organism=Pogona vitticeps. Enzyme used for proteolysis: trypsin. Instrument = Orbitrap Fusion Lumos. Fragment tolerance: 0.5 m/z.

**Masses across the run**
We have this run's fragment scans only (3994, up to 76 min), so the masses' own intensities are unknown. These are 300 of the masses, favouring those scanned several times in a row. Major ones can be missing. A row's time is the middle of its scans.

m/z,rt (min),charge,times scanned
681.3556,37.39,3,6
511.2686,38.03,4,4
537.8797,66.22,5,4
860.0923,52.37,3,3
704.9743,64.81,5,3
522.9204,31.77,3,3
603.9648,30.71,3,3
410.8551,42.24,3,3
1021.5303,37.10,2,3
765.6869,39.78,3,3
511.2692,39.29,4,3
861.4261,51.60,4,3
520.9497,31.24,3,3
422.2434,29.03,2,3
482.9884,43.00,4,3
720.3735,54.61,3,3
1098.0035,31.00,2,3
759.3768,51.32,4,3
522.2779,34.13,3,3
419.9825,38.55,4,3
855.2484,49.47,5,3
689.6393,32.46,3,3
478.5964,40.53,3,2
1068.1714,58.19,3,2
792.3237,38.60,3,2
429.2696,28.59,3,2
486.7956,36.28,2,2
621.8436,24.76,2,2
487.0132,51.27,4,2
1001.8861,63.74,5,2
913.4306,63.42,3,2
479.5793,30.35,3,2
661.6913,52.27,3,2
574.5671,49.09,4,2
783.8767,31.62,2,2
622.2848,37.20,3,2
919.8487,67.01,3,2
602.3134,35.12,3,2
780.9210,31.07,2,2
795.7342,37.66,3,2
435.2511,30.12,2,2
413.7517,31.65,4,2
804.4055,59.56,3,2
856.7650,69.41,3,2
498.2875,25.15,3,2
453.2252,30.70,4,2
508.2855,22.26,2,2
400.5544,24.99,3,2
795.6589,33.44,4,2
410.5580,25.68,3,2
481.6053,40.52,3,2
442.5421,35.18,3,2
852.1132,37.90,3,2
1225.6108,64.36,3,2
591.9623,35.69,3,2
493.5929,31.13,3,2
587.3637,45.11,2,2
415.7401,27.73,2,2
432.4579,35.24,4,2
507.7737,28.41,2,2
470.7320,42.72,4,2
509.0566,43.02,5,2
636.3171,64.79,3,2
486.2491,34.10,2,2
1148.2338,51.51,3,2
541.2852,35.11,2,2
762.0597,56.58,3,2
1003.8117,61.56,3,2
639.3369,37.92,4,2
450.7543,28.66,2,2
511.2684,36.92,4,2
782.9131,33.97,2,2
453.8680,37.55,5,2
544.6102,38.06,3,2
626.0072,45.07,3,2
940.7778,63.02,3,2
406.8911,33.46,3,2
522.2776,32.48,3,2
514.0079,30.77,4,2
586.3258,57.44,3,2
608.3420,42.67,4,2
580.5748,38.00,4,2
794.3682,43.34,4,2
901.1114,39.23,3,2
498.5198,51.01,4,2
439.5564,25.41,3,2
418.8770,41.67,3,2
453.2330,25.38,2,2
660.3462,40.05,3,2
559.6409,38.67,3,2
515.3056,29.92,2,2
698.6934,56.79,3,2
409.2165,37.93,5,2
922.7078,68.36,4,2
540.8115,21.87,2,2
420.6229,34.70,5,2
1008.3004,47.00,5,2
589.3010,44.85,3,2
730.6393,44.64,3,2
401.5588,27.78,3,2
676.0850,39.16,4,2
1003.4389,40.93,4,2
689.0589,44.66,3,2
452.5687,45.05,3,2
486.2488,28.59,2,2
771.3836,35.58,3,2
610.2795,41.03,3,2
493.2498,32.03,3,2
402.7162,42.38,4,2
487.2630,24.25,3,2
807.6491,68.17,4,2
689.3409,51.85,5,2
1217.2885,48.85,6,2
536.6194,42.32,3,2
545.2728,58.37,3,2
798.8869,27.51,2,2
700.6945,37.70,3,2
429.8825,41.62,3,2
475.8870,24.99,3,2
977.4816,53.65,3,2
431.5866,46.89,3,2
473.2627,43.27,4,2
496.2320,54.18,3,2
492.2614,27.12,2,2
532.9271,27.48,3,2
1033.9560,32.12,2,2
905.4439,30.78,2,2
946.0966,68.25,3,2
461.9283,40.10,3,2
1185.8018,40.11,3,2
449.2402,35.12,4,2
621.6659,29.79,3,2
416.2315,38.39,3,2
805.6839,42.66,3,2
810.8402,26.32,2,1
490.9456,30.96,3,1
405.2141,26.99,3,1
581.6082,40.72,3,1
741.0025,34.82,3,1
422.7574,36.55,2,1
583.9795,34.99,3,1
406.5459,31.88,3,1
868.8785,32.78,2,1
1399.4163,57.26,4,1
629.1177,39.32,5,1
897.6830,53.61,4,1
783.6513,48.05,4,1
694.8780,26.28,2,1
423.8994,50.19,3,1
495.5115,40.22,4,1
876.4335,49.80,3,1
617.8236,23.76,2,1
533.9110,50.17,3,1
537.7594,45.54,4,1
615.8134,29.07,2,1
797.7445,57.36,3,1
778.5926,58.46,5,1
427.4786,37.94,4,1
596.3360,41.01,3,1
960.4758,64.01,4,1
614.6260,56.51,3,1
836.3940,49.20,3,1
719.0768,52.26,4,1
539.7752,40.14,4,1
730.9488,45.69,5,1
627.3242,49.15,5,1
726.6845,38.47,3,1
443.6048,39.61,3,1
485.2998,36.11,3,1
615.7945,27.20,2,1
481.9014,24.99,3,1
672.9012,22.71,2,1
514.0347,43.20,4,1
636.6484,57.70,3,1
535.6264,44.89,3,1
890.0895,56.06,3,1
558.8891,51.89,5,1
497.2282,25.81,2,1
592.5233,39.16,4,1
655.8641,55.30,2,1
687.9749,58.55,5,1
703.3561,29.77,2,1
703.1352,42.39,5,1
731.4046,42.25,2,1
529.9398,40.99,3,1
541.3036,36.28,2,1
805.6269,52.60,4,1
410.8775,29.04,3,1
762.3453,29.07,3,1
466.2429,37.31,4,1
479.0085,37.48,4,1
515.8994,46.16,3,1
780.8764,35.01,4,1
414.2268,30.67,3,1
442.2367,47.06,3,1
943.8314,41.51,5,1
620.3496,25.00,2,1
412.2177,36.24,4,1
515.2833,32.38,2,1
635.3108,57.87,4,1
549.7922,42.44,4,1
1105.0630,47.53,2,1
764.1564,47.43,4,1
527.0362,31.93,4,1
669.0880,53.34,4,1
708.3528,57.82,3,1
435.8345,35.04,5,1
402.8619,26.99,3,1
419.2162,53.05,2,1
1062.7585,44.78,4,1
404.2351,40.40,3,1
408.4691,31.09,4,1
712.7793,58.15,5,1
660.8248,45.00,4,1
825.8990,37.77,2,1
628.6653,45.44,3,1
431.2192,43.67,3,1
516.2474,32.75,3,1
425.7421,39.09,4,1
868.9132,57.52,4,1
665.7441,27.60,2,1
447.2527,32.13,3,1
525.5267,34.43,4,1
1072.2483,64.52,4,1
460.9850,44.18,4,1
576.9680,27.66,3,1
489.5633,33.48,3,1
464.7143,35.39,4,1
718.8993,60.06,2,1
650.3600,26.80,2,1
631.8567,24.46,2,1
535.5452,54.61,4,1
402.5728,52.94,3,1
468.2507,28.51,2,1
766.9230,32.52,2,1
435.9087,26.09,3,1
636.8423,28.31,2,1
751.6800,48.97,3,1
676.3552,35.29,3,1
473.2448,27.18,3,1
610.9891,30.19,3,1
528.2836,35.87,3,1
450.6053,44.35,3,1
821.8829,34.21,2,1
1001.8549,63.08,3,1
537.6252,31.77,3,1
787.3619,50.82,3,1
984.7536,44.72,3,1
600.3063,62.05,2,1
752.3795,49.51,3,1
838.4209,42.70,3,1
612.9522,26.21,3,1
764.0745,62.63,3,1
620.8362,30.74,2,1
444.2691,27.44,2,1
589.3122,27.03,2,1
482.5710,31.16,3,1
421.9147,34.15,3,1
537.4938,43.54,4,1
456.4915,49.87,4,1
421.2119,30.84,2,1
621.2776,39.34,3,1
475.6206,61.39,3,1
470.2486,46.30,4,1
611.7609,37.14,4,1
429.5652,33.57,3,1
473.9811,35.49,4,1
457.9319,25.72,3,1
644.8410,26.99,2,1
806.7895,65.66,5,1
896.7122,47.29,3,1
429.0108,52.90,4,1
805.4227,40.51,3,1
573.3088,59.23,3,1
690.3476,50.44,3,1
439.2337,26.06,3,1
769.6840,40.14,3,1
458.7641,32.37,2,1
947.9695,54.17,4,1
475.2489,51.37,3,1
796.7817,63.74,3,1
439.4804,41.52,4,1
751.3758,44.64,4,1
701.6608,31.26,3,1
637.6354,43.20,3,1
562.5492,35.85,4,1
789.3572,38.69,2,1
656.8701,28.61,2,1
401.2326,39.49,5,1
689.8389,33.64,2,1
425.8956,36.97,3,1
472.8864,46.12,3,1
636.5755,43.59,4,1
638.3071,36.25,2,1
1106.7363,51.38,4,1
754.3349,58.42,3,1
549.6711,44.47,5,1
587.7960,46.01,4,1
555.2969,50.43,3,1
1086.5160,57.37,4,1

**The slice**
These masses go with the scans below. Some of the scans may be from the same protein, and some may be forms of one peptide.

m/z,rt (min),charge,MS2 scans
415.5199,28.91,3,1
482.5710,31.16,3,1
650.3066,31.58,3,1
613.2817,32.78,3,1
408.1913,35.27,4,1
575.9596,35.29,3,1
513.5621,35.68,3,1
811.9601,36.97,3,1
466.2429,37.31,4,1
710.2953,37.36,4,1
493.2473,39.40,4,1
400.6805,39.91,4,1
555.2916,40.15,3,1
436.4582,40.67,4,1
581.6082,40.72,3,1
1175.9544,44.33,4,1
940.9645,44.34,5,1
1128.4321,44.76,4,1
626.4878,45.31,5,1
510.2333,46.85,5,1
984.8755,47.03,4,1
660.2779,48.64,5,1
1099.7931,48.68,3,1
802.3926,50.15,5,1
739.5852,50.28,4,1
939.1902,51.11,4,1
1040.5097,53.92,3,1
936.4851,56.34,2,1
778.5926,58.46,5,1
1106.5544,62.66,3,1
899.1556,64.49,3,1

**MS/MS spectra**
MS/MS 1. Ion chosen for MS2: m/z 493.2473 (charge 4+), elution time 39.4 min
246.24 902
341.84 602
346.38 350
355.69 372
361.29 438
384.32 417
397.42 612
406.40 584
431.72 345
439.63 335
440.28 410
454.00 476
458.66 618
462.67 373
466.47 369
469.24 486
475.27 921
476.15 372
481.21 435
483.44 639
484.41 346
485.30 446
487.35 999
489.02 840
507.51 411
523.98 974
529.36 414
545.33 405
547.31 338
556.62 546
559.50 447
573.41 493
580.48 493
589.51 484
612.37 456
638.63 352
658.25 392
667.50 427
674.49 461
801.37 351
Sequences that fit:
1. AIRMTHTLPSSYHNDAR (prob. 99%)
What each peak is: 246.24 -> y2, 361.29 -> y3, 406.40 -> b7^2+, 475.27 -> y4, 476.15 -> y4 isotope, 489.02 -> precursor-H2O^4+, 523.98 -> y9^2+, 573.41 -> b5, 580.48 -> y10^2+, 612.37 -> y5

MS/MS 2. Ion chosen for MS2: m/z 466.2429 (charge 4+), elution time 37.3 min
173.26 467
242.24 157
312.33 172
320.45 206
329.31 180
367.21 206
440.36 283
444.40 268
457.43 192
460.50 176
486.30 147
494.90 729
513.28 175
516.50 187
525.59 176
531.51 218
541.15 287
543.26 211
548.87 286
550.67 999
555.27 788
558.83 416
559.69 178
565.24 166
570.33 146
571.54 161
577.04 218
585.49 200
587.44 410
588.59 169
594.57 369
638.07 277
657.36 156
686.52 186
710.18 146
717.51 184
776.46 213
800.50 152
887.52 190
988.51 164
Sequences that fit:
1. LQSTGTSAQTSNVFKHR (prob. 99%)
What each peak is: 242.24 -> b2, 312.33 -> y2, 329.31 -> b3, 440.36 -> y3, 444.40 -> y7^2+, 494.90 -> y8^2+, 541.15 -> y15^3+, 558.83 -> y9^2+, 570.33 -> b6-H2O or y4-NH3, 585.49 -> y10-H2O^2+, 587.44 -> y4, 588.59 -> y4 isotope, 594.57 -> y10^2+, 638.07 -> y11^2+, 657.36 -> b7-H2O, 686.52 -> y5, 800.50 -> y6, 887.52 -> y7, 988.51 -> y8

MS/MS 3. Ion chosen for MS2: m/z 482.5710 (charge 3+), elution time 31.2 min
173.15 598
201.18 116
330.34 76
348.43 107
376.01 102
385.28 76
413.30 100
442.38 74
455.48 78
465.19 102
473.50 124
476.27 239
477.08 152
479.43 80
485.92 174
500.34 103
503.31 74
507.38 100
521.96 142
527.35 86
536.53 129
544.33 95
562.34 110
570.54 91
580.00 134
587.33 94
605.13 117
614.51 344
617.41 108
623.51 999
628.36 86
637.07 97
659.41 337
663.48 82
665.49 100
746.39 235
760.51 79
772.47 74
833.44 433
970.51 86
Sequences that fit:
1. SLSSTHSSPSVNSR (prob. 99%)
What each peak is: 173.15 -> a2, 201.18 -> b2, 330.34 -> y6^2+, 385.28 -> b8-H2O^2+, 476.27 -> b5, 485.92 -> y9^2+, 536.53 -> y10^2+, 544.33 -> y5-H2O, 562.34 -> y5, 580.00 -> y11^2+, 614.51 -> y12-H2O^2+, 623.51 -> y12^2+, 659.41 -> y6, 746.39 -> y7, 833.44 -> y8, 970.51 -> y9

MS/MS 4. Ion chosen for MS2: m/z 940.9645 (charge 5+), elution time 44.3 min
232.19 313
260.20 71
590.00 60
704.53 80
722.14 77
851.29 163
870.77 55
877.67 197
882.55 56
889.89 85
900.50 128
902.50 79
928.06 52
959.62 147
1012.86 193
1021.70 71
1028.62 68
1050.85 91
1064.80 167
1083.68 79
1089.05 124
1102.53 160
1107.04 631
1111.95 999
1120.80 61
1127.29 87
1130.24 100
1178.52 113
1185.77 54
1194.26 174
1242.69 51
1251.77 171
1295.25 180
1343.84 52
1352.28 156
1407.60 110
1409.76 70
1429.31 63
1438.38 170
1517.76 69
Sequences that fit:
1. C(+57.02)VPGRWQC(+57.02)DYDNDC(+57.02)GDNSDEESC(+57.02)KPRPC(+57.02)SESEFSC(+57.02)ANGR (prob. 90%)
What each peak is: 232.19 -> y2, 260.20 -> b2, 877.67 -> y15^2+, 1021.70 -> y17^2+, 1050.85 -> y27^3+, 1064.80 -> y18^2+, 1089.05 -> y28^3+, 1127.29 -> y29^3+, 1194.26 -> y20^2+, 1242.69 -> y21-H2O^2+, 1251.77 -> y21^2+, 1295.25 -> y22^2+, 1352.28 -> y23^2+, 1409.76 -> y24^2+, 1438.38 -> y25^2+

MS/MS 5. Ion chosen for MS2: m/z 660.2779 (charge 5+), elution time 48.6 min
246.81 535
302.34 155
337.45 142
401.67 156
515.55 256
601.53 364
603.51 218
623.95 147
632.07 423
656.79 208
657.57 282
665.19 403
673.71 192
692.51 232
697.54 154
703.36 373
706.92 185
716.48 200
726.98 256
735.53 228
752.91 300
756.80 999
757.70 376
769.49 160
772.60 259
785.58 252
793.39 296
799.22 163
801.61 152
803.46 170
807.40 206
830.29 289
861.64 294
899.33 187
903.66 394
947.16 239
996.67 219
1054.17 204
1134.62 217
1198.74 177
Sequences that fit:
1. C(+57.02)LSNKLWEC(+57.02)DGEFDC(+57.02)HDQSDEAPKNSR (prob. 90%)
What each peak is: 302.34 -> b5^2+, 515.55 -> y13^3+, 601.53 -> y5, 603.51 -> b5, 623.95 -> y11^2+, 656.79 -> precursor-H2O^5+, 692.51 -> y12^2+, 703.36 -> y18^3+, 716.48 -> b6, 772.60 -> y13^2+, 801.61 -> y7, 830.29 -> y14^2+, 861.64 -> y21^3+, 899.33 -> y22^3+ or y8-NH3, 903.66 -> y15^2+, 996.67 -> y17^2+, 1054.17 -> y18^2+, 1198.74 -> y20^2+

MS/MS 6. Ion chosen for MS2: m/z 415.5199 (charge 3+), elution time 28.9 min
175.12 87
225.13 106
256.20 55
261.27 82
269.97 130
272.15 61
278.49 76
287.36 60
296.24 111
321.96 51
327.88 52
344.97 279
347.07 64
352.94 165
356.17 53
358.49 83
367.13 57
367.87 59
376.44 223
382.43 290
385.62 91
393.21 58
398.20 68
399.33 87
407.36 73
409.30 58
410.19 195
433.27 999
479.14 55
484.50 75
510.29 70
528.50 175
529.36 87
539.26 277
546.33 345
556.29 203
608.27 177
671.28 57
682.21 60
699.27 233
Sequences that fit:
1. SHANEC(+57.02)LGSNR (prob. 99%)
What each peak is: 175.12 -> y1, 225.13 -> b2, 261.27 -> b5-H2O^2+, 272.15 -> y2-NH3, 296.24 -> b3, 393.21 -> b4-NH3, 410.19 -> b4, 433.27 -> y4, 539.26 -> b5, 546.33 -> y5, 682.21 -> b6-NH3, 699.27 -> b6

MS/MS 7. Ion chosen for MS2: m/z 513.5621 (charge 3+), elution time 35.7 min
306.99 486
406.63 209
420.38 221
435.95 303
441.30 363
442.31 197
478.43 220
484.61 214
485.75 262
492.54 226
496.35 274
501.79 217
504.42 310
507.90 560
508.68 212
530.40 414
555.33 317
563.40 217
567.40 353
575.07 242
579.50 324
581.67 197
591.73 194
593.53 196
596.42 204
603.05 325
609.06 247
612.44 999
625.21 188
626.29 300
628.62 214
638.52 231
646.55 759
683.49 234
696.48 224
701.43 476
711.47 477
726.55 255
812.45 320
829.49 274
Sequences that fit:
1. SC(+57.02)SHEKNEFLC(+57.02)K (prob. 99%)
What each peak is: 306.99 -> y2 or a3, 420.38 -> y3, 507.90 -> precursor-H2O^3+, 567.40 -> y4, 603.05 -> y9^2+, 646.55 -> y10^2+, 696.48 -> y5, 726.55 -> y11^2+

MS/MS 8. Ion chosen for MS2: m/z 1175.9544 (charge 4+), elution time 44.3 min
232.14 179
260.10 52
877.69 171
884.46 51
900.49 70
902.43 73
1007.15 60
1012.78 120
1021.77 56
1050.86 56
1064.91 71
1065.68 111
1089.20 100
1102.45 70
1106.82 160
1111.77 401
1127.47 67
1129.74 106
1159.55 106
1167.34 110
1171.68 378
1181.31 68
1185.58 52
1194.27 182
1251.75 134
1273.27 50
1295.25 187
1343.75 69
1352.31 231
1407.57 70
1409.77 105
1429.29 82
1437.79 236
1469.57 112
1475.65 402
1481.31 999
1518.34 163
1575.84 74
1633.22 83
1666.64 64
The same neutral mass as scan 4, at another charge and at about the same time. The peaks in common include that scan's y20^2+, y21^2+, y22^2+, y23^2+, y24^2+, y27^3+, y28^3+ and y29^3+.
Sequences that fit:
1. C(+57.02)VPGRWQC(+57.02)DYDNDC(+57.02)GDNSDEESC(+57.02)KPRPC(+57.02)SESEFSC(+57.02)ANGR (prob. 90%)
What each peak is: 232.14 -> y2 or a2, 260.10 -> b2, 877.69 -> y15^2+, 884.46 -> b7, 1012.78 -> y26^3+, 1021.77 -> y17^2+, 1050.86 -> y27^3+, 1064.91 -> y18^2+, 1089.20 -> y28^3+, 1127.47 -> y29^3+, 1129.74 -> y19^2+, 1159.55 -> b9, 1171.68 -> precursor-H2O^4+, 1194.27 -> y20^2+, 1251.75 -> y21^2+, 1273.27 -> y32^3+, 1295.25 -> y22^2+, 1352.31 -> y23^2+, 1409.77 -> y24^2+, 1429.29 -> y25-H2O^2+ or b35^3+, 1437.79 -> b11, 1475.65 -> y37-H2O^3+ or y37-NH3^3+, 1481.31 -> y37^3+, 1518.34 -> y26^2+, 1575.84 -> y27^2+, 1666.64 -> b13

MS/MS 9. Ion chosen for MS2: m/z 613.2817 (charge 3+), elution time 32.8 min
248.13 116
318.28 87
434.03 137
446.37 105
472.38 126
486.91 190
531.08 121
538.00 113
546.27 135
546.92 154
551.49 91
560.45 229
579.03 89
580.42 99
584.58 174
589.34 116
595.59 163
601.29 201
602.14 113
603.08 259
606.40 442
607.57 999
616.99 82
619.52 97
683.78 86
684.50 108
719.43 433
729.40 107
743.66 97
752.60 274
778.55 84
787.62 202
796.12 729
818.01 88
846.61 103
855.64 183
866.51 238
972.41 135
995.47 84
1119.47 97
Compared with scan 7, the neutral mass is about 299.16 Da heavier. Moved by the same mass, divided by the ion's charge: that scan's y3 to 719.43 (y6 here), y4 to 866.51 (y7 here), y5 to 995.47 (y8 here), y9^2+ to 752.60 (y12^2+ here), y10^2+ to 796.12 (y13^2+ here).
Sequences that fit:
1. SC(+57.02)SHEKNEFLC(+57.02)KNGK (prob. 99%)
What each peak is: 248.13 -> b2, 318.28 -> y3, 434.03 -> y7^2+, 446.37 -> y4, 486.91 -> b8^2+, 531.08 -> y13^3+, 551.49 -> b9-H2O^2+, 560.45 -> b9^2+, 584.58 -> y14^3+, 589.34 -> y5-NH3, 601.29 -> b5, 606.40 -> y5, 607.57 -> precursor-H2O^3+, 616.99 -> b10^2+, 619.52 -> y10^2+, 683.78 -> y11^2+, 719.43 -> y6, 729.40 -> b6, 752.60 -> y12^2+, 796.12 -> y13^2+, 818.01 -> b13^2+, 846.61 -> b14^2+, 866.51 -> y7, 972.41 -> b8, 995.47 -> y8, 1119.47 -> b9

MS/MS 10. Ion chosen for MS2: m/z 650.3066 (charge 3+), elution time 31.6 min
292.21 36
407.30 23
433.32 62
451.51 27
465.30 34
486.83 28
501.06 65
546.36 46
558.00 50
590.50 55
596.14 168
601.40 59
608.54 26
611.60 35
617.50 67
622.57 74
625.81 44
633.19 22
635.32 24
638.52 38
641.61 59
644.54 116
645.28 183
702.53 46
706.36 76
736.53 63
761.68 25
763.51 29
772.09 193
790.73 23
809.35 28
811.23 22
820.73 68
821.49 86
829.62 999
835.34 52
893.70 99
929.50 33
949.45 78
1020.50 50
Relative to scan 6, this peptide measures about 704.36 Da heavier. Recurring here: that scan's y4 and y5. Moved by the same mass: that scan's b2 to 929.50 (b8 here).
Sequences that fit:
1. YKDAARSHANEC(+57.02)LGSNR (prob. 99%)
What each peak is: 292.21 -> b2, 407.30 -> b3, 433.32 -> y4, 465.30 -> b8^2+, 546.36 -> y5, 558.00 -> b10^2+, 596.14 -> y16^3+, 644.54 -> precursor-H2O^3+, 702.53 -> b12^2+, 706.36 -> y6, 736.53 -> y13^2+, 772.09 -> y14^2+, 829.62 -> y15^2+, 835.34 -> y7, 893.70 -> y16^2+, 929.50 -> b8, 949.45 -> y8, 1020.50 -> y9

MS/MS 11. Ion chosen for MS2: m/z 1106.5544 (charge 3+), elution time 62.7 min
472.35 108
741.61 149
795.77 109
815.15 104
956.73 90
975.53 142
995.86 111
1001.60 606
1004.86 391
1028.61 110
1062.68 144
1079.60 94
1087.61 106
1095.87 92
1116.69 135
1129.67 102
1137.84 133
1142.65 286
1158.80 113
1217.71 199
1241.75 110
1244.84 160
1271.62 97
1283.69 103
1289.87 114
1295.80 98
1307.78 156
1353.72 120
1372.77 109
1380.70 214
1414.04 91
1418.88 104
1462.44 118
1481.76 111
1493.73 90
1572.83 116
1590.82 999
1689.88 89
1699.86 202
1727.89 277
Sequences that fit:
1. SSSGTPIRIENPNQFVPLYTDPQEVLEMR (prob. 90%)
What each peak is: 741.61 -> b14^2+, 815.15 -> b15^2+, 1001.60 -> y8, 1028.61 -> b10, 1079.60 -> y18-H2O^2+, 1116.69 -> y9, 1142.65 -> b11, 1217.71 -> y10, 1271.62 -> b23^2+, 1353.72 -> b13, 1380.70 -> y11, 1481.76 -> b14, 1493.73 -> y12, 1590.82 -> y13, 1689.88 -> y14, 1727.89 -> b16

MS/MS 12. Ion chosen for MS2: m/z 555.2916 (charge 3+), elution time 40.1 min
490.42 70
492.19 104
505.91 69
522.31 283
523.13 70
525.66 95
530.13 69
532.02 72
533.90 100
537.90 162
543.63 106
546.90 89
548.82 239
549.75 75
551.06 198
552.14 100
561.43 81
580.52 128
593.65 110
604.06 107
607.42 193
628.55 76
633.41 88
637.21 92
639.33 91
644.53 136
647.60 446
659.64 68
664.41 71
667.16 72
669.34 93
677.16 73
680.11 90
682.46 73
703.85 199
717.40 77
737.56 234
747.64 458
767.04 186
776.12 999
Sequences that fit:
1. LGSLSARSDSEATITR (prob. 90%)
What each peak is: 561.43 -> y5, 604.06 -> y11^2+, 647.60 -> y12^2+, 703.85 -> y13^2+, 747.64 -> y14^2+, 776.12 -> y15^2+

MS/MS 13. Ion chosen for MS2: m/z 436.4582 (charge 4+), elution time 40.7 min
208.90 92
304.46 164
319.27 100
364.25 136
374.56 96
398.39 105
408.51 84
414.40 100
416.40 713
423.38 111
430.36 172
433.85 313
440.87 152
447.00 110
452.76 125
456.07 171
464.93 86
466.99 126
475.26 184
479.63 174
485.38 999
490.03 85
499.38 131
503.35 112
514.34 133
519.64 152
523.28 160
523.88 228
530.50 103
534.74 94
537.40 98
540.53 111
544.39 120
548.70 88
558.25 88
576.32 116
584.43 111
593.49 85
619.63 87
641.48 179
Sequences that fit:
1. KSKC(+57.02)PANYFAC(+57.02)PSGR (prob. 99%)
What each peak is: 319.27 -> y3, 416.40 -> y4, 475.26 -> b8^2+, 548.70 -> b9^2+, 558.25 -> y5-H2O, 576.32 -> y5

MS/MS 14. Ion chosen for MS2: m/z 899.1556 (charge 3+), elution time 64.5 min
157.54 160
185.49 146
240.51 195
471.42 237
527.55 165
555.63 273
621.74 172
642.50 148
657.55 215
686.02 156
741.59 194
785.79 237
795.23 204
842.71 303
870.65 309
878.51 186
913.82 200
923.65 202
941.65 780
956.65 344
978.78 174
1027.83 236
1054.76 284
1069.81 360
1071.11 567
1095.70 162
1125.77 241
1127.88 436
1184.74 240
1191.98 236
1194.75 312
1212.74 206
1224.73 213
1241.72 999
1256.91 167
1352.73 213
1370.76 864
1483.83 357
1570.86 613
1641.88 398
Sequences that fit:
1. AIEKLSVEALASLEGDLNGKYYALK (prob. 99%)
What each peak is: 185.49 -> b2, 471.42 -> b9^2+, 527.55 -> a5, 555.63 -> b5, 621.74 -> y11^2+, 642.50 -> b6, 657.55 -> y5, 686.02 -> y12^2+, 741.59 -> b7, 785.79 -> y6 or y14^2+, 795.23 -> y22^3+, 842.71 -> y7, 870.65 -> b8 or b17^2+, 913.82 -> y17^2+, 923.65 -> b9-H2O, 941.65 -> b9, 956.65 -> y8, 1027.83 -> y19^2+, 1054.76 -> b10, 1069.81 -> y9, 1071.11 -> y20^2+, 1125.77 -> b11, 1127.88 -> y21^2+, 1184.74 -> y10, 1191.98 -> y22^2+, 1194.75 -> b12-H2O, 1212.74 -> b12, 1224.73 -> y11-NH3, 1241.72 -> y11, 1352.73 -> y12-H2O, 1370.76 -> y12, 1483.83 -> y13, 1570.86 -> y14, 1641.88 -> y15

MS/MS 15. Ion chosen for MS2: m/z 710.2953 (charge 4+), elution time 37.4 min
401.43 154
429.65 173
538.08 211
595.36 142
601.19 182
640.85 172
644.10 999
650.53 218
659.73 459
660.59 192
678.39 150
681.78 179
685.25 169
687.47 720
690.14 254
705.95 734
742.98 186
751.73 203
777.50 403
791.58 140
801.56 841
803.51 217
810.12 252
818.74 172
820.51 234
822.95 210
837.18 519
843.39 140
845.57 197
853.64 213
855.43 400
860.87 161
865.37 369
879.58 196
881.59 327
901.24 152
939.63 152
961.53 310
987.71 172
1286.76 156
Sequences that fit:
1. C(+57.02)DGEKDC(+57.02)PDGSDESPDIC(+57.02)PQSKVSR (prob. 90%)
What each peak is: 401.43 -> y7^2+, 538.08 -> y9^2+, 595.36 -> y10^2+, 644.10 -> y11^2+, 659.73 -> b12-H2O^2+, 678.39 -> y12-H2O^2+, 687.47 -> y12^2+, 705.95 -> precursor-H2O^4+, 742.98 -> y13-H2O^2+, 801.56 -> y7, 855.43 -> y23^3+, 865.37 -> b7, 881.59 -> y16^2+, 961.53 -> y8, 987.71 -> y18^2+, 1286.76 -> y11

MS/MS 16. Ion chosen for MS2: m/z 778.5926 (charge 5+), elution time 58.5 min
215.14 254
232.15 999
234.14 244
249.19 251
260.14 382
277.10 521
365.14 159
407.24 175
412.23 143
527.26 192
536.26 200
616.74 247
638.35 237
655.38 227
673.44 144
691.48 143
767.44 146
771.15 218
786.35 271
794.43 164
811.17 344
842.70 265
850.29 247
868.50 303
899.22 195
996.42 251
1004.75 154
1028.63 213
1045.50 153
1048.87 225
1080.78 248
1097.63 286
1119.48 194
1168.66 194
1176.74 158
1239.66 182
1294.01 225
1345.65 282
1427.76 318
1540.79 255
Sequences that fit:
1. C(+57.02)VFELPAENDKPHDVEINKIISTAATKTESSVMSK (prob. 99%)
What each peak is: 232.15 -> a2, 234.14 -> y2, 260.14 -> b2, 365.14 -> y3, 407.24 -> b3, 536.26 -> b4, 638.35 -> y6, 767.44 -> y7, 771.15 -> y15^2+, 868.50 -> y8, 996.42 -> y9 or y19-H2O^2+, 1045.50 -> b18-H2O^2+, 1048.87 -> y29^3+, 1097.63 -> y10, 1119.48 -> y21^2+, 1168.66 -> y11, 1176.74 -> y22^2+, 1239.66 -> y12, 1294.01 -> y24^2+, 1427.76 -> y14, 1540.79 -> y15

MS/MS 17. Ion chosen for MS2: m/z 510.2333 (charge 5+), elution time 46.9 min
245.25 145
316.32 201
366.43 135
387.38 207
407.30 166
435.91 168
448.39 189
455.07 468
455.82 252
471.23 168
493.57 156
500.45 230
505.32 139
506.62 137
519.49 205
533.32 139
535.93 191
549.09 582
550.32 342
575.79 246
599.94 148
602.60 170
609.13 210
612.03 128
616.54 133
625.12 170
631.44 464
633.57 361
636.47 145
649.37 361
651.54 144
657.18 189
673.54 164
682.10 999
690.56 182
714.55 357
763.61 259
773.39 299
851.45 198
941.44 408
Sequences that fit:
1. KNFC(+57.02)VEDEYPDLSVHNNHMAK (prob. 99%)
What each peak is: 455.07 -> y12^3+, 519.49 -> y9^2+, 533.32 -> b4-NH3, 575.79 -> y10^2+, 631.44 -> b5-H2O, 633.57 -> y11^2+, 649.37 -> b5, 682.10 -> y12^2+, 690.56 -> b11-H2O^2+, 714.55 -> y6, 763.61 -> y13^2+, 851.45 -> y7

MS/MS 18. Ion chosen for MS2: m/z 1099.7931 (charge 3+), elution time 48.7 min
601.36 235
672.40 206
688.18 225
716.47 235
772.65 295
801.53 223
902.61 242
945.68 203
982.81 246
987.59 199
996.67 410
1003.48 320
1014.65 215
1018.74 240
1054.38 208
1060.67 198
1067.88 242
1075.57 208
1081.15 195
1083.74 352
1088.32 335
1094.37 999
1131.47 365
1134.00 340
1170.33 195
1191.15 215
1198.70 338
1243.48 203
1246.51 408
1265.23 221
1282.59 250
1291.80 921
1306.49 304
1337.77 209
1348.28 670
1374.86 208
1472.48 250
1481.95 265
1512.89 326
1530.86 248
Same neutral mass as scan 5, in a different charge state and at about the same time. Recurring here: that scan's b6, y5, y7, y13^2+, y17^2+, y18^2+ and y20^2+.
Sequences that fit:
1. C(+57.02)LSNKLWEC(+57.02)DGEFDC(+57.02)HDQSDEAPKNSR (prob. 99%)
What each peak is: 601.36 -> y5, 672.40 -> y6, 716.47 -> b6, 772.65 -> y13^2+, 801.53 -> y7, 902.61 -> b7, 987.59 -> y17-H2O^2+, 996.67 -> y17^2+, 1003.48 -> y9, 1054.38 -> y18^2+, 1083.74 -> b17^2+, 1131.47 -> y10, 1134.00 -> y19^2+, 1198.70 -> y20^2+, 1246.51 -> y11, 1282.59 -> y21-H2O^2+, 1291.80 -> y21^2+, 1306.49 -> b10, 1348.28 -> y22^2+, 1512.89 -> y25^2+

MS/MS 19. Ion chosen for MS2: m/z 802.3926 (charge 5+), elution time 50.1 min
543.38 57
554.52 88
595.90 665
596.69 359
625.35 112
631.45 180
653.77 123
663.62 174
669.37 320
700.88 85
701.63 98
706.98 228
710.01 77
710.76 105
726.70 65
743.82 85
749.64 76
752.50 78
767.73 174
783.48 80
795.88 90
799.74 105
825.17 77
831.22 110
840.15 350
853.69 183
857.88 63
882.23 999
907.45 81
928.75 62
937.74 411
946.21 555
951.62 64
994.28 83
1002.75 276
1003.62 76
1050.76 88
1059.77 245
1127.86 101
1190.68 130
Sequences that fit:
1. HGGYKPSDQHKTDLNPDNLQGGDDLDPNYVLSSRVR (prob. 90%)
What each peak is: 543.38 -> b5, 554.52 -> b10^2+, 595.90 -> y10^2+, 706.98 -> y19^3+ or b19^3+, 710.01 -> y12^2+, 749.64 -> b20^3+, 840.15 -> b15^2+, 882.23 -> y16^2+, 946.21 -> b17^2+ or y17^2+, 1002.75 -> y18^2+, 1059.77 -> y19^2+ or b19^2+, 1190.68 -> y10

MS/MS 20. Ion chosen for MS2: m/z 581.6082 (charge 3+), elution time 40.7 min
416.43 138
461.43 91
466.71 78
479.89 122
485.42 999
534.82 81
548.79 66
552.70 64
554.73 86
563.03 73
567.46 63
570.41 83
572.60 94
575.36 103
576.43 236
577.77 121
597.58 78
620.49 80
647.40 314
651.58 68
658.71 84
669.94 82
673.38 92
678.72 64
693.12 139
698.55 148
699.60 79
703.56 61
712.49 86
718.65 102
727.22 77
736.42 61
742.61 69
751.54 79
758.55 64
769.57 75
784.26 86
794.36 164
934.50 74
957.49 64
Same neutral mass as scan 13, in a different charge state and at about the same time. Recurring here: scan 13's b9^2+, y4 and y5.
Sequences that fit:
1. KSKC(+57.02)PANYFAC(+57.02)PSGR (prob. 99%)
What each peak is: 416.43 -> y4, 548.79 -> b9^2+, 575.36 -> b10-H2O^2+, 576.43 -> y5, 620.49 -> y11^2+, 647.40 -> y6, 794.36 -> y7, 957.49 -> y8

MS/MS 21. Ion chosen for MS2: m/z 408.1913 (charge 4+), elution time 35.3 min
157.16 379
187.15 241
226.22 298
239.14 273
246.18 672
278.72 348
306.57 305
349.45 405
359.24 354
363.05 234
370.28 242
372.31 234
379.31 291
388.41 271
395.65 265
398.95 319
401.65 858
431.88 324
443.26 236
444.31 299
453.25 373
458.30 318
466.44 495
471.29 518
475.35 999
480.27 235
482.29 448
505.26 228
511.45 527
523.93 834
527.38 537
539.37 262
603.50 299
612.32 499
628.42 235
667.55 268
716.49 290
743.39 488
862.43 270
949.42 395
Compared with scan 1, this peptide measures about 340.22 Da lighter. Shared peaks include scan 1's y2, y5 and y9^2+.
Sequences that fit:
1. MTHTLPSSYHNDAR (prob. 99%)
What each peak is: 157.16 -> y1-H2O, 246.18 -> y2, 370.28 -> b3, 388.41 -> y6^2+, 431.88 -> y7^2+, 443.26 -> a4, 453.25 -> b4-H2O, 471.29 -> b4, 475.35 -> y4 or y8^2+, 523.93 -> y9^2+, 612.32 -> y5, 862.43 -> y7, 949.42 -> y8

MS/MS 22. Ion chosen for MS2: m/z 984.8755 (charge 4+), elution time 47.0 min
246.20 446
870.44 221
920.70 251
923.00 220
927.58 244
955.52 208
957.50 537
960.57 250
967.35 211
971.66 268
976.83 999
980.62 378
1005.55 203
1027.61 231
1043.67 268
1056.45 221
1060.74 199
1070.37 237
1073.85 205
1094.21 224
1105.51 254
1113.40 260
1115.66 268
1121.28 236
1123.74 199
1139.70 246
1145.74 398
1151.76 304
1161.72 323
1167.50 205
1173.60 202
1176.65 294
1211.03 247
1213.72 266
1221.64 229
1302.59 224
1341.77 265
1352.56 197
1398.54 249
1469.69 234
Sequences that fit:
1. C(+57.02)ININWRC(+57.02)DNDNDC(+57.02)GDNSDEAGC(+57.02)SHSC(+57.02)SSNQFK (prob. 90%)
What each peak is: 246.20 -> a2, 870.44 -> y7, 957.50 -> y8 or b7, 980.62 -> precursor-H2O^4+, 1105.51 -> b28^3+, 1341.77 -> y11, 1398.54 -> y12, 1469.69 -> y13

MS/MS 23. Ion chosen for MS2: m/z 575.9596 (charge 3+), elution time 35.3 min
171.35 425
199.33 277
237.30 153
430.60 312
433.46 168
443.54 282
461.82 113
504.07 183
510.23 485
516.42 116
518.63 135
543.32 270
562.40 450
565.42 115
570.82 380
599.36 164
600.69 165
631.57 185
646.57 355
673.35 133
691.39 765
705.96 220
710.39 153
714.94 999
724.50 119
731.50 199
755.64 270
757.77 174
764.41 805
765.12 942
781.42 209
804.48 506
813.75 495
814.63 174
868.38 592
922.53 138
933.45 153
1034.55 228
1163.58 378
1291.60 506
Sequences that fit:
1. VVVHKETELEEERE (prob. 99%)
What each peak is: 171.35 -> a2, 199.33 -> b2, 433.46 -> y3, 461.82 -> b8^2+, 510.23 -> y12^3+, 518.63 -> b9^2+, 543.32 -> y13^3+, 562.40 -> y4, 646.57 -> y10^2+, 673.35 -> y5-H2O, 691.39 -> y5, 705.96 -> y11-H2O^2+, 714.94 -> y11^2+, 755.64 -> y12-H2O^2+, 764.41 -> y12^2+, 804.48 -> y6, 813.75 -> y13^2+, 922.53 -> b8, 933.45 -> y7, 1034.55 -> y8, 1163.58 -> y9, 1291.60 -> y10

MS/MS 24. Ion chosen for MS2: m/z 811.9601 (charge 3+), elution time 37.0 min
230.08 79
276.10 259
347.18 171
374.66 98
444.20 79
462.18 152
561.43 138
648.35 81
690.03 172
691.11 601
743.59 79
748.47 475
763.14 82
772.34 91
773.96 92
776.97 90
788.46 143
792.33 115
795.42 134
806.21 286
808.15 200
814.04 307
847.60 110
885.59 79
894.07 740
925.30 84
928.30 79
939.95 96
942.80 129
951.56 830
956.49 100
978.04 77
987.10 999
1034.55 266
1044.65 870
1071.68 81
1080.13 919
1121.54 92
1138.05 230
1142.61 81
Sequences that fit:
1. C(+57.02)DADADC(+57.02)MDGSDEEDC(+57.02)GTRVR (prob. 90%)
What each peak is: 276.10 -> b2, 347.18 -> b3, 444.20 -> b4-H2O, 462.18 -> b4, 561.43 -> y9^2+, 648.35 -> b12-H2O^2+ or b6, 691.11 -> y12^2+, 748.47 -> y6, 806.21 -> precursor-H2O^3+, 808.15 -> b7, 814.04 -> y14^2+, 885.59 -> y15-NH3^2+, 894.07 -> y15^2+, 951.56 -> y16^2+, 978.04 -> y17-H2O^2+, 987.10 -> y17^2+, 1044.65 -> y18^2+, 1080.13 -> y19^2+, 1121.54 -> y9

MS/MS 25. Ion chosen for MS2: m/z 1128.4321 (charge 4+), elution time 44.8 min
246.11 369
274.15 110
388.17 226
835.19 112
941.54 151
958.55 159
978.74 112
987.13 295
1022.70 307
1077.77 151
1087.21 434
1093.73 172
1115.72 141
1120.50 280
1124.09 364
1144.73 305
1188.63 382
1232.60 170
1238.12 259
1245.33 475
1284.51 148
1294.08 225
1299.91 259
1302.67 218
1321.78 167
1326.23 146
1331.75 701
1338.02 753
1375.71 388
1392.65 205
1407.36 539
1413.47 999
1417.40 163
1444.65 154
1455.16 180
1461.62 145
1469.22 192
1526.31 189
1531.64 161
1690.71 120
Sequences that fit:
1. C(+57.02)ININWRC(+57.02)DNDNDC(+57.02)GDNSDEAGC(+57.02)SHSC(+57.02)SSNQFKC(+57.02)NSGR (prob. 90%)
What each peak is: 246.11 -> a2, 274.15 -> b2, 388.17 -> b3, 835.19 -> y14^2+, 958.55 -> y16^2+, 987.13 -> y17^2+, 1022.70 -> y18^2+, 1087.21 -> y19^2+, 1093.73 -> y29^3+ or y9-NH3, 1124.09 -> precursor-H2O^4+, 1144.73 -> y20^2+, 1232.60 -> b9, 1245.33 -> y22^2+, 1284.51 -> y11, 1299.91 -> y33^3+, 1302.67 -> y23^2+, 1444.65 -> y12, 1461.62 -> b11, 1531.64 -> y13, 1690.71 -> b13

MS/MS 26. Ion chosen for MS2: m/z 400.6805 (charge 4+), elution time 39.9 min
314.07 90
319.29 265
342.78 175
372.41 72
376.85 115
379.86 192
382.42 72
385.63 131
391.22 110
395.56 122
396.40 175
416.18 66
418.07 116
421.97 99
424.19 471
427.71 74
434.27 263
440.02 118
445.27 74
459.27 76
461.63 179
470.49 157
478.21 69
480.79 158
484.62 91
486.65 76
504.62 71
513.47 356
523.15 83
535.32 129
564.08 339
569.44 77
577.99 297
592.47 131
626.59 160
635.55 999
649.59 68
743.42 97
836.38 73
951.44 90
Sequences that fit:
1. C(+57.02)GLDEFRC(+57.02)KDSGR (prob. 99%)
What each peak is: 319.29 -> y3, 342.78 -> y8^3+, 385.63 -> y9^3+, 396.40 -> precursor-H2O^4+, 416.18 -> y4-H2O, 424.19 -> y10^3+, 434.27 -> y4, 440.02 -> y7^2+ or b7^2+, 461.63 -> y11^3+, 480.79 -> y12^3+, 513.47 -> y8^2+, 577.99 -> y9^2+, 635.55 -> y10^2+

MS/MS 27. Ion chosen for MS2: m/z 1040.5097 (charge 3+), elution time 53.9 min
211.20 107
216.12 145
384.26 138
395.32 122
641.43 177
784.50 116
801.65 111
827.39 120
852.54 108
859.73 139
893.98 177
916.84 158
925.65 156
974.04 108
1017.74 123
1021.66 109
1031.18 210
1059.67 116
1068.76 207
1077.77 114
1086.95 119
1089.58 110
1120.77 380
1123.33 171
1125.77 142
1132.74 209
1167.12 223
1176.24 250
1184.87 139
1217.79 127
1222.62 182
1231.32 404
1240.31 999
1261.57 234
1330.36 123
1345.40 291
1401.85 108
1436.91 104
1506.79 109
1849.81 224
Sequences that fit:
1. SQSVVEPGTLKHEEQNENENTQPLLALD (prob. 90%)
What each peak is: 216.12 -> b2, 384.26 -> b4-H2O, 641.43 -> y6, 784.50 -> b8 or b21^3+, 827.39 -> b22^3+, 852.54 -> y8-H2O, 859.73 -> b23^3+, 1059.67 -> b19-H2O^2+, 1068.76 -> b19^2+, 1125.77 -> b20^2+, 1167.12 -> b21-H2O^2+, 1176.24 -> b21^2+, 1231.32 -> b22-H2O^2+, 1240.31 -> b22^2+, 1345.40 -> b24^2+, 1401.85 -> b25^2+

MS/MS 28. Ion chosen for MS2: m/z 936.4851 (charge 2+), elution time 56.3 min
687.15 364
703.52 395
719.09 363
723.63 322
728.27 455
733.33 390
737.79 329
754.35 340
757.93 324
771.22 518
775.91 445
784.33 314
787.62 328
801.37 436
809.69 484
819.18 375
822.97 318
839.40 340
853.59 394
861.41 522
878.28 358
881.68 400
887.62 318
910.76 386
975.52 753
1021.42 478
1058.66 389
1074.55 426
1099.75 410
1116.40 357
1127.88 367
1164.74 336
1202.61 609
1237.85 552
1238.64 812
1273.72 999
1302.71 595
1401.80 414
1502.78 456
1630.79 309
Sequences that fit:
1. LQQTQAQVNEVVDIMR (prob. 99%)
What each peak is: 861.41 -> y7, 975.52 -> y8, 1074.55 -> y9, 1202.61 -> y10, 1273.72 -> y11, 1401.80 -> y12, 1502.78 -> y13, 1630.79 -> y14

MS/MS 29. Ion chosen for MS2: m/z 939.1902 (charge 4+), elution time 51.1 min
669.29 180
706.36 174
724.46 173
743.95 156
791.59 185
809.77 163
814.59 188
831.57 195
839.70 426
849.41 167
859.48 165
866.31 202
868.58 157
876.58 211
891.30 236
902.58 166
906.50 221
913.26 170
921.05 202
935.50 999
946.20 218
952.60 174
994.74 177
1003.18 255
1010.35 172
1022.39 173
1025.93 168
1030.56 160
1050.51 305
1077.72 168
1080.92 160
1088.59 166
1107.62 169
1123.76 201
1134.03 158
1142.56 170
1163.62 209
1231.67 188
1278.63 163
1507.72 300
Sequences that fit:
1. HGGYKPSDQHKTDLNPDN(+0.98)LQGGDDLDPNYVLSSR (prob. 40%)
2. HGGYKPSDQHKTDLNPDNLQ(+0.98)GGDDLDPNYVLSSR (prob. 20%)
3. HGGYKPSDQHKTDLN(+0.98)PDNLQGGDDLDPNYVLSSR (prob. 10%)
4. HGGYKPSDQ(+0.98)HKTDLNPDNLQGGDDLDPNYVLSSR (prob. 10%)
The fragments leave the site open.
What each peak is (best match): 669.29 -> b12^2+ or b18^3+, 706.36 -> y6-H2O, 724.46 -> y6, 839.70 -> b15^2+, 935.50 -> y8, 946.20 -> b17^2+, 1050.51 -> y9, 1107.62 -> b10, 1163.62 -> y10, 1278.63 -> y11, 1507.72 -> y14

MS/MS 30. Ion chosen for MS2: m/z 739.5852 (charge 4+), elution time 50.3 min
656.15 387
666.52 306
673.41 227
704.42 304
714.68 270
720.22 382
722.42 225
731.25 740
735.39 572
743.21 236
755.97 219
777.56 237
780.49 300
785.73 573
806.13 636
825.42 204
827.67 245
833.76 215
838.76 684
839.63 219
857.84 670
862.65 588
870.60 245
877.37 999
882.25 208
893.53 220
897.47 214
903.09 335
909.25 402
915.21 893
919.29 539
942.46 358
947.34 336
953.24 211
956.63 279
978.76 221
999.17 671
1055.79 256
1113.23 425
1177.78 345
Sequences that fit:
1. VNNGGC(+57.02)EDLC(+57.02)LLTAKGEISC(+57.02)SC(+57.02)RGER (prob. 99%)
What each peak is: 666.52 -> y17^3+, 673.41 -> b12^2+, 731.25 -> b7, 735.39 -> precursor-H2O^4+, 806.13 -> y14^2+, 857.84 -> y22^3+, 862.65 -> y15^2+, 919.29 -> y16^2+, 999.17 -> y17^2+, 1055.79 -> y18^2+, 1113.23 -> y19^2+, 1177.78 -> y20^2+

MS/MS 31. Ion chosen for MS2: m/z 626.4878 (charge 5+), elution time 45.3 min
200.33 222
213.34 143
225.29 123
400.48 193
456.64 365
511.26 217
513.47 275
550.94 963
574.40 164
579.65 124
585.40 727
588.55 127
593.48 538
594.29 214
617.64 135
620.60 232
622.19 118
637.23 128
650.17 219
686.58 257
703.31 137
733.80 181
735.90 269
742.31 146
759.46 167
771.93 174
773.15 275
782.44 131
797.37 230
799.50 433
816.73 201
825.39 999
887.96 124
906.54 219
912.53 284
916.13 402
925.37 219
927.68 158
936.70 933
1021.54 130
Sequences that fit:
1. SHAC(+57.02)EPDQFGKPGGC(+57.02)SDIC(+57.02)LLGNSHKTR (prob. 99%)
What each peak is: 225.29 -> b2, 400.48 -> y7^2+, 513.47 -> y9^2+, 585.40 -> b5, 593.48 -> y10^2+, 650.17 -> y11^2+, 686.58 -> y19^3+, 782.44 -> y7-NH3, 797.37 -> b7, 799.50 -> y7, 816.73 -> y22^3+, 887.96 -> y16^2+, 912.53 -> y8, 916.13 -> b17^2+, 925.37 -> b8, 927.68 -> y17-H2O^2+, 936.70 -> y17^2+

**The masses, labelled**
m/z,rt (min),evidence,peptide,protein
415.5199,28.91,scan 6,SHANEC(+57.02)LGSNR,PAM
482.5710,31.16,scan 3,SLSSTHSSPSVNSR,CEP170
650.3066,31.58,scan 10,YKDAARSHANEC(+57.02)LGSNR,PAM
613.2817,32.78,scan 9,SC(+57.02)SHEKNEFLC(+57.02)KNGK,LRP1
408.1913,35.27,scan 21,MTHTLPSSYHNDAR,PPFIA2
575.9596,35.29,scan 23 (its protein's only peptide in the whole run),VVVHKETELEEERE,EPB41L2 (rests on one peptide)
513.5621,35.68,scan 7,SC(+57.02)SHEKNEFLC(+57.02)K,LRP1
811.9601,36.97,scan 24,C(+57.02)DADADC(+57.02)MDGSDEEDC(+57.02)GTRVR,LRP1
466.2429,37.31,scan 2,LQSTGTSAQTSNVFKHR,CEP170
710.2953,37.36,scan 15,C(+57.02)DGEKDC(+57.02)PDGSDESPDIC(+57.02)PQSKVSR,LRP1
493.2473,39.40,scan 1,AIRMTHTLPSSYHNDAR,PPFIA2
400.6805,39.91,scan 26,C(+57.02)GLDEFRC(+57.02)KDSGR,LRP1
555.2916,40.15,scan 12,LGSLSARSDSEATITR,CEP170
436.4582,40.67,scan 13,KSKC(+57.02)PANYFAC(+57.02)PSGR,LRP1
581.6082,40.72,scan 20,KSKC(+57.02)PANYFAC(+57.02)PSGR,LRP1
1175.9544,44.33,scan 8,C(+57.02)VPGRWQC(+57.02)DYDNDC(+57.02)GDNSDEESC(+57.02)KPRPC(+57.02)SESEFSC(+57.02)ANGR,LRP1
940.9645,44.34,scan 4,C(+57.02)VPGRWQC(+57.02)DYDNDC(+57.02)GDNSDEESC(+57.02)KPRPC(+57.02)SESEFSC(+57.02)ANGR,LRP1
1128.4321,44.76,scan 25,C(+57.02)ININWRC(+57.02)DNDNDC(+57.02)GDNSDEAGC(+57.02)SHSC(+57.02)SSNQFKC(+57.02)NSGR,LRP1
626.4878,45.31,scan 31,SHAC(+57.02)EPDQFGKPGGC(+57.02)SDIC(+57.02)LLGNSHKTR,LRP1
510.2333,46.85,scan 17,KNFC(+57.02)VEDEYPDLSVHNNHMAK,CKB
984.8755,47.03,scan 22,C(+57.02)ININWRC(+57.02)DNDNDC(+57.02)GDNSDEAGC(+57.02)SHSC(+57.02)SSNQFK,LRP1
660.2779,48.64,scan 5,C(+57.02)LSNKLWEC(+57.02)DGEFDC(+57.02)HDQSDEAPKNSR,LRP1
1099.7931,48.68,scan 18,C(+57.02)LSNKLWEC(+57.02)DGEFDC(+57.02)HDQSDEAPKNSR,LRP1
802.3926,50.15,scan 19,HGGYKPSDQHKTDLNPDNLQGGDDLDPNYVLSSRVR,CKB
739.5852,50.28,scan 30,VNNGGC(+57.02)EDLC(+57.02)LLTAKGEISC(+57.02)SC(+57.02)RGER,LRP1
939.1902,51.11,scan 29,HGGYKPSDQHKTDLNPDN(+0.98)LQGGDDLDPNYVLSSR (only a guess),"CKB, if the peptide is right"
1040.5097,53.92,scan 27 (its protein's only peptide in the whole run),SQSVVEPGTLKHEEQNENENTQPLLALD,CLVS1 (rests on one peptide)
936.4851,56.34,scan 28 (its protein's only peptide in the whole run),LQQTQAQVNEVVDIMR,Vesicle-associated membrane protein 2-like (A0ABM5G319) (rests on one peptide)
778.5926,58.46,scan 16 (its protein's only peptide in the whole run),C(+57.02)VFELPAENDKPHDVEINKIISTAATKTESSVMSK,VAPB (rests on one peptide)
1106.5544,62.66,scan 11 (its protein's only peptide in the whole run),SSSGTPIRIENPNQFVPLYTDPQEVLEMR,ADD2 (rests on one peptide)
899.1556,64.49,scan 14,AIEKLSVEALASLEGDLNGKYYALK,CKB

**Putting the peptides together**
- Scans 1 and 21: 2 peptides of Liprin-alpha-2 isoform X1 (PPFIA2, A0ABM5GFI0). These scans cover residues 813-829 of its 1312 residues.
- Scans 2, 3 and 12: 3 peptides of Centrosomal protein of 170 kDa isoform X3 (CEP170, A0ABM5FUV3). These scans cover residues 1218-1233, 1279-1292 and 1331-1347 of its 1655 residues.
- Scans 4, 5, 7, 8, 9, 13, 15, 18, 20, 22, 24, 25, 26, 30 and 31: 12 peptides of Prolow-density lipoprotein receptor-related protein 1 isoform X1 (LRP1, A0A6J0SDP0). These scans cover residues 128-152, 556-583, 1066-1103, 2557-2582, 2766-2780, 2943-2969, 3566-3578, 3620-3658, 3704-3724 and 3812-3826 of its 4619 residues.
- Scans 6 and 10: 2 peptides of Peptidyl-glycine alpha-amidating monooxygenase isoform X1 (PAM, A0A6J0TNG8). These scans cover residues 32-48 of its 978 residues.
- Scans 14, 17 and 19: 3 peptides of creatine kinase (CKB, A0A6J0V223). These scans cover residues 12-32, 97-132 and 153-177 of its 381 residues. Scan 29 may belong here too.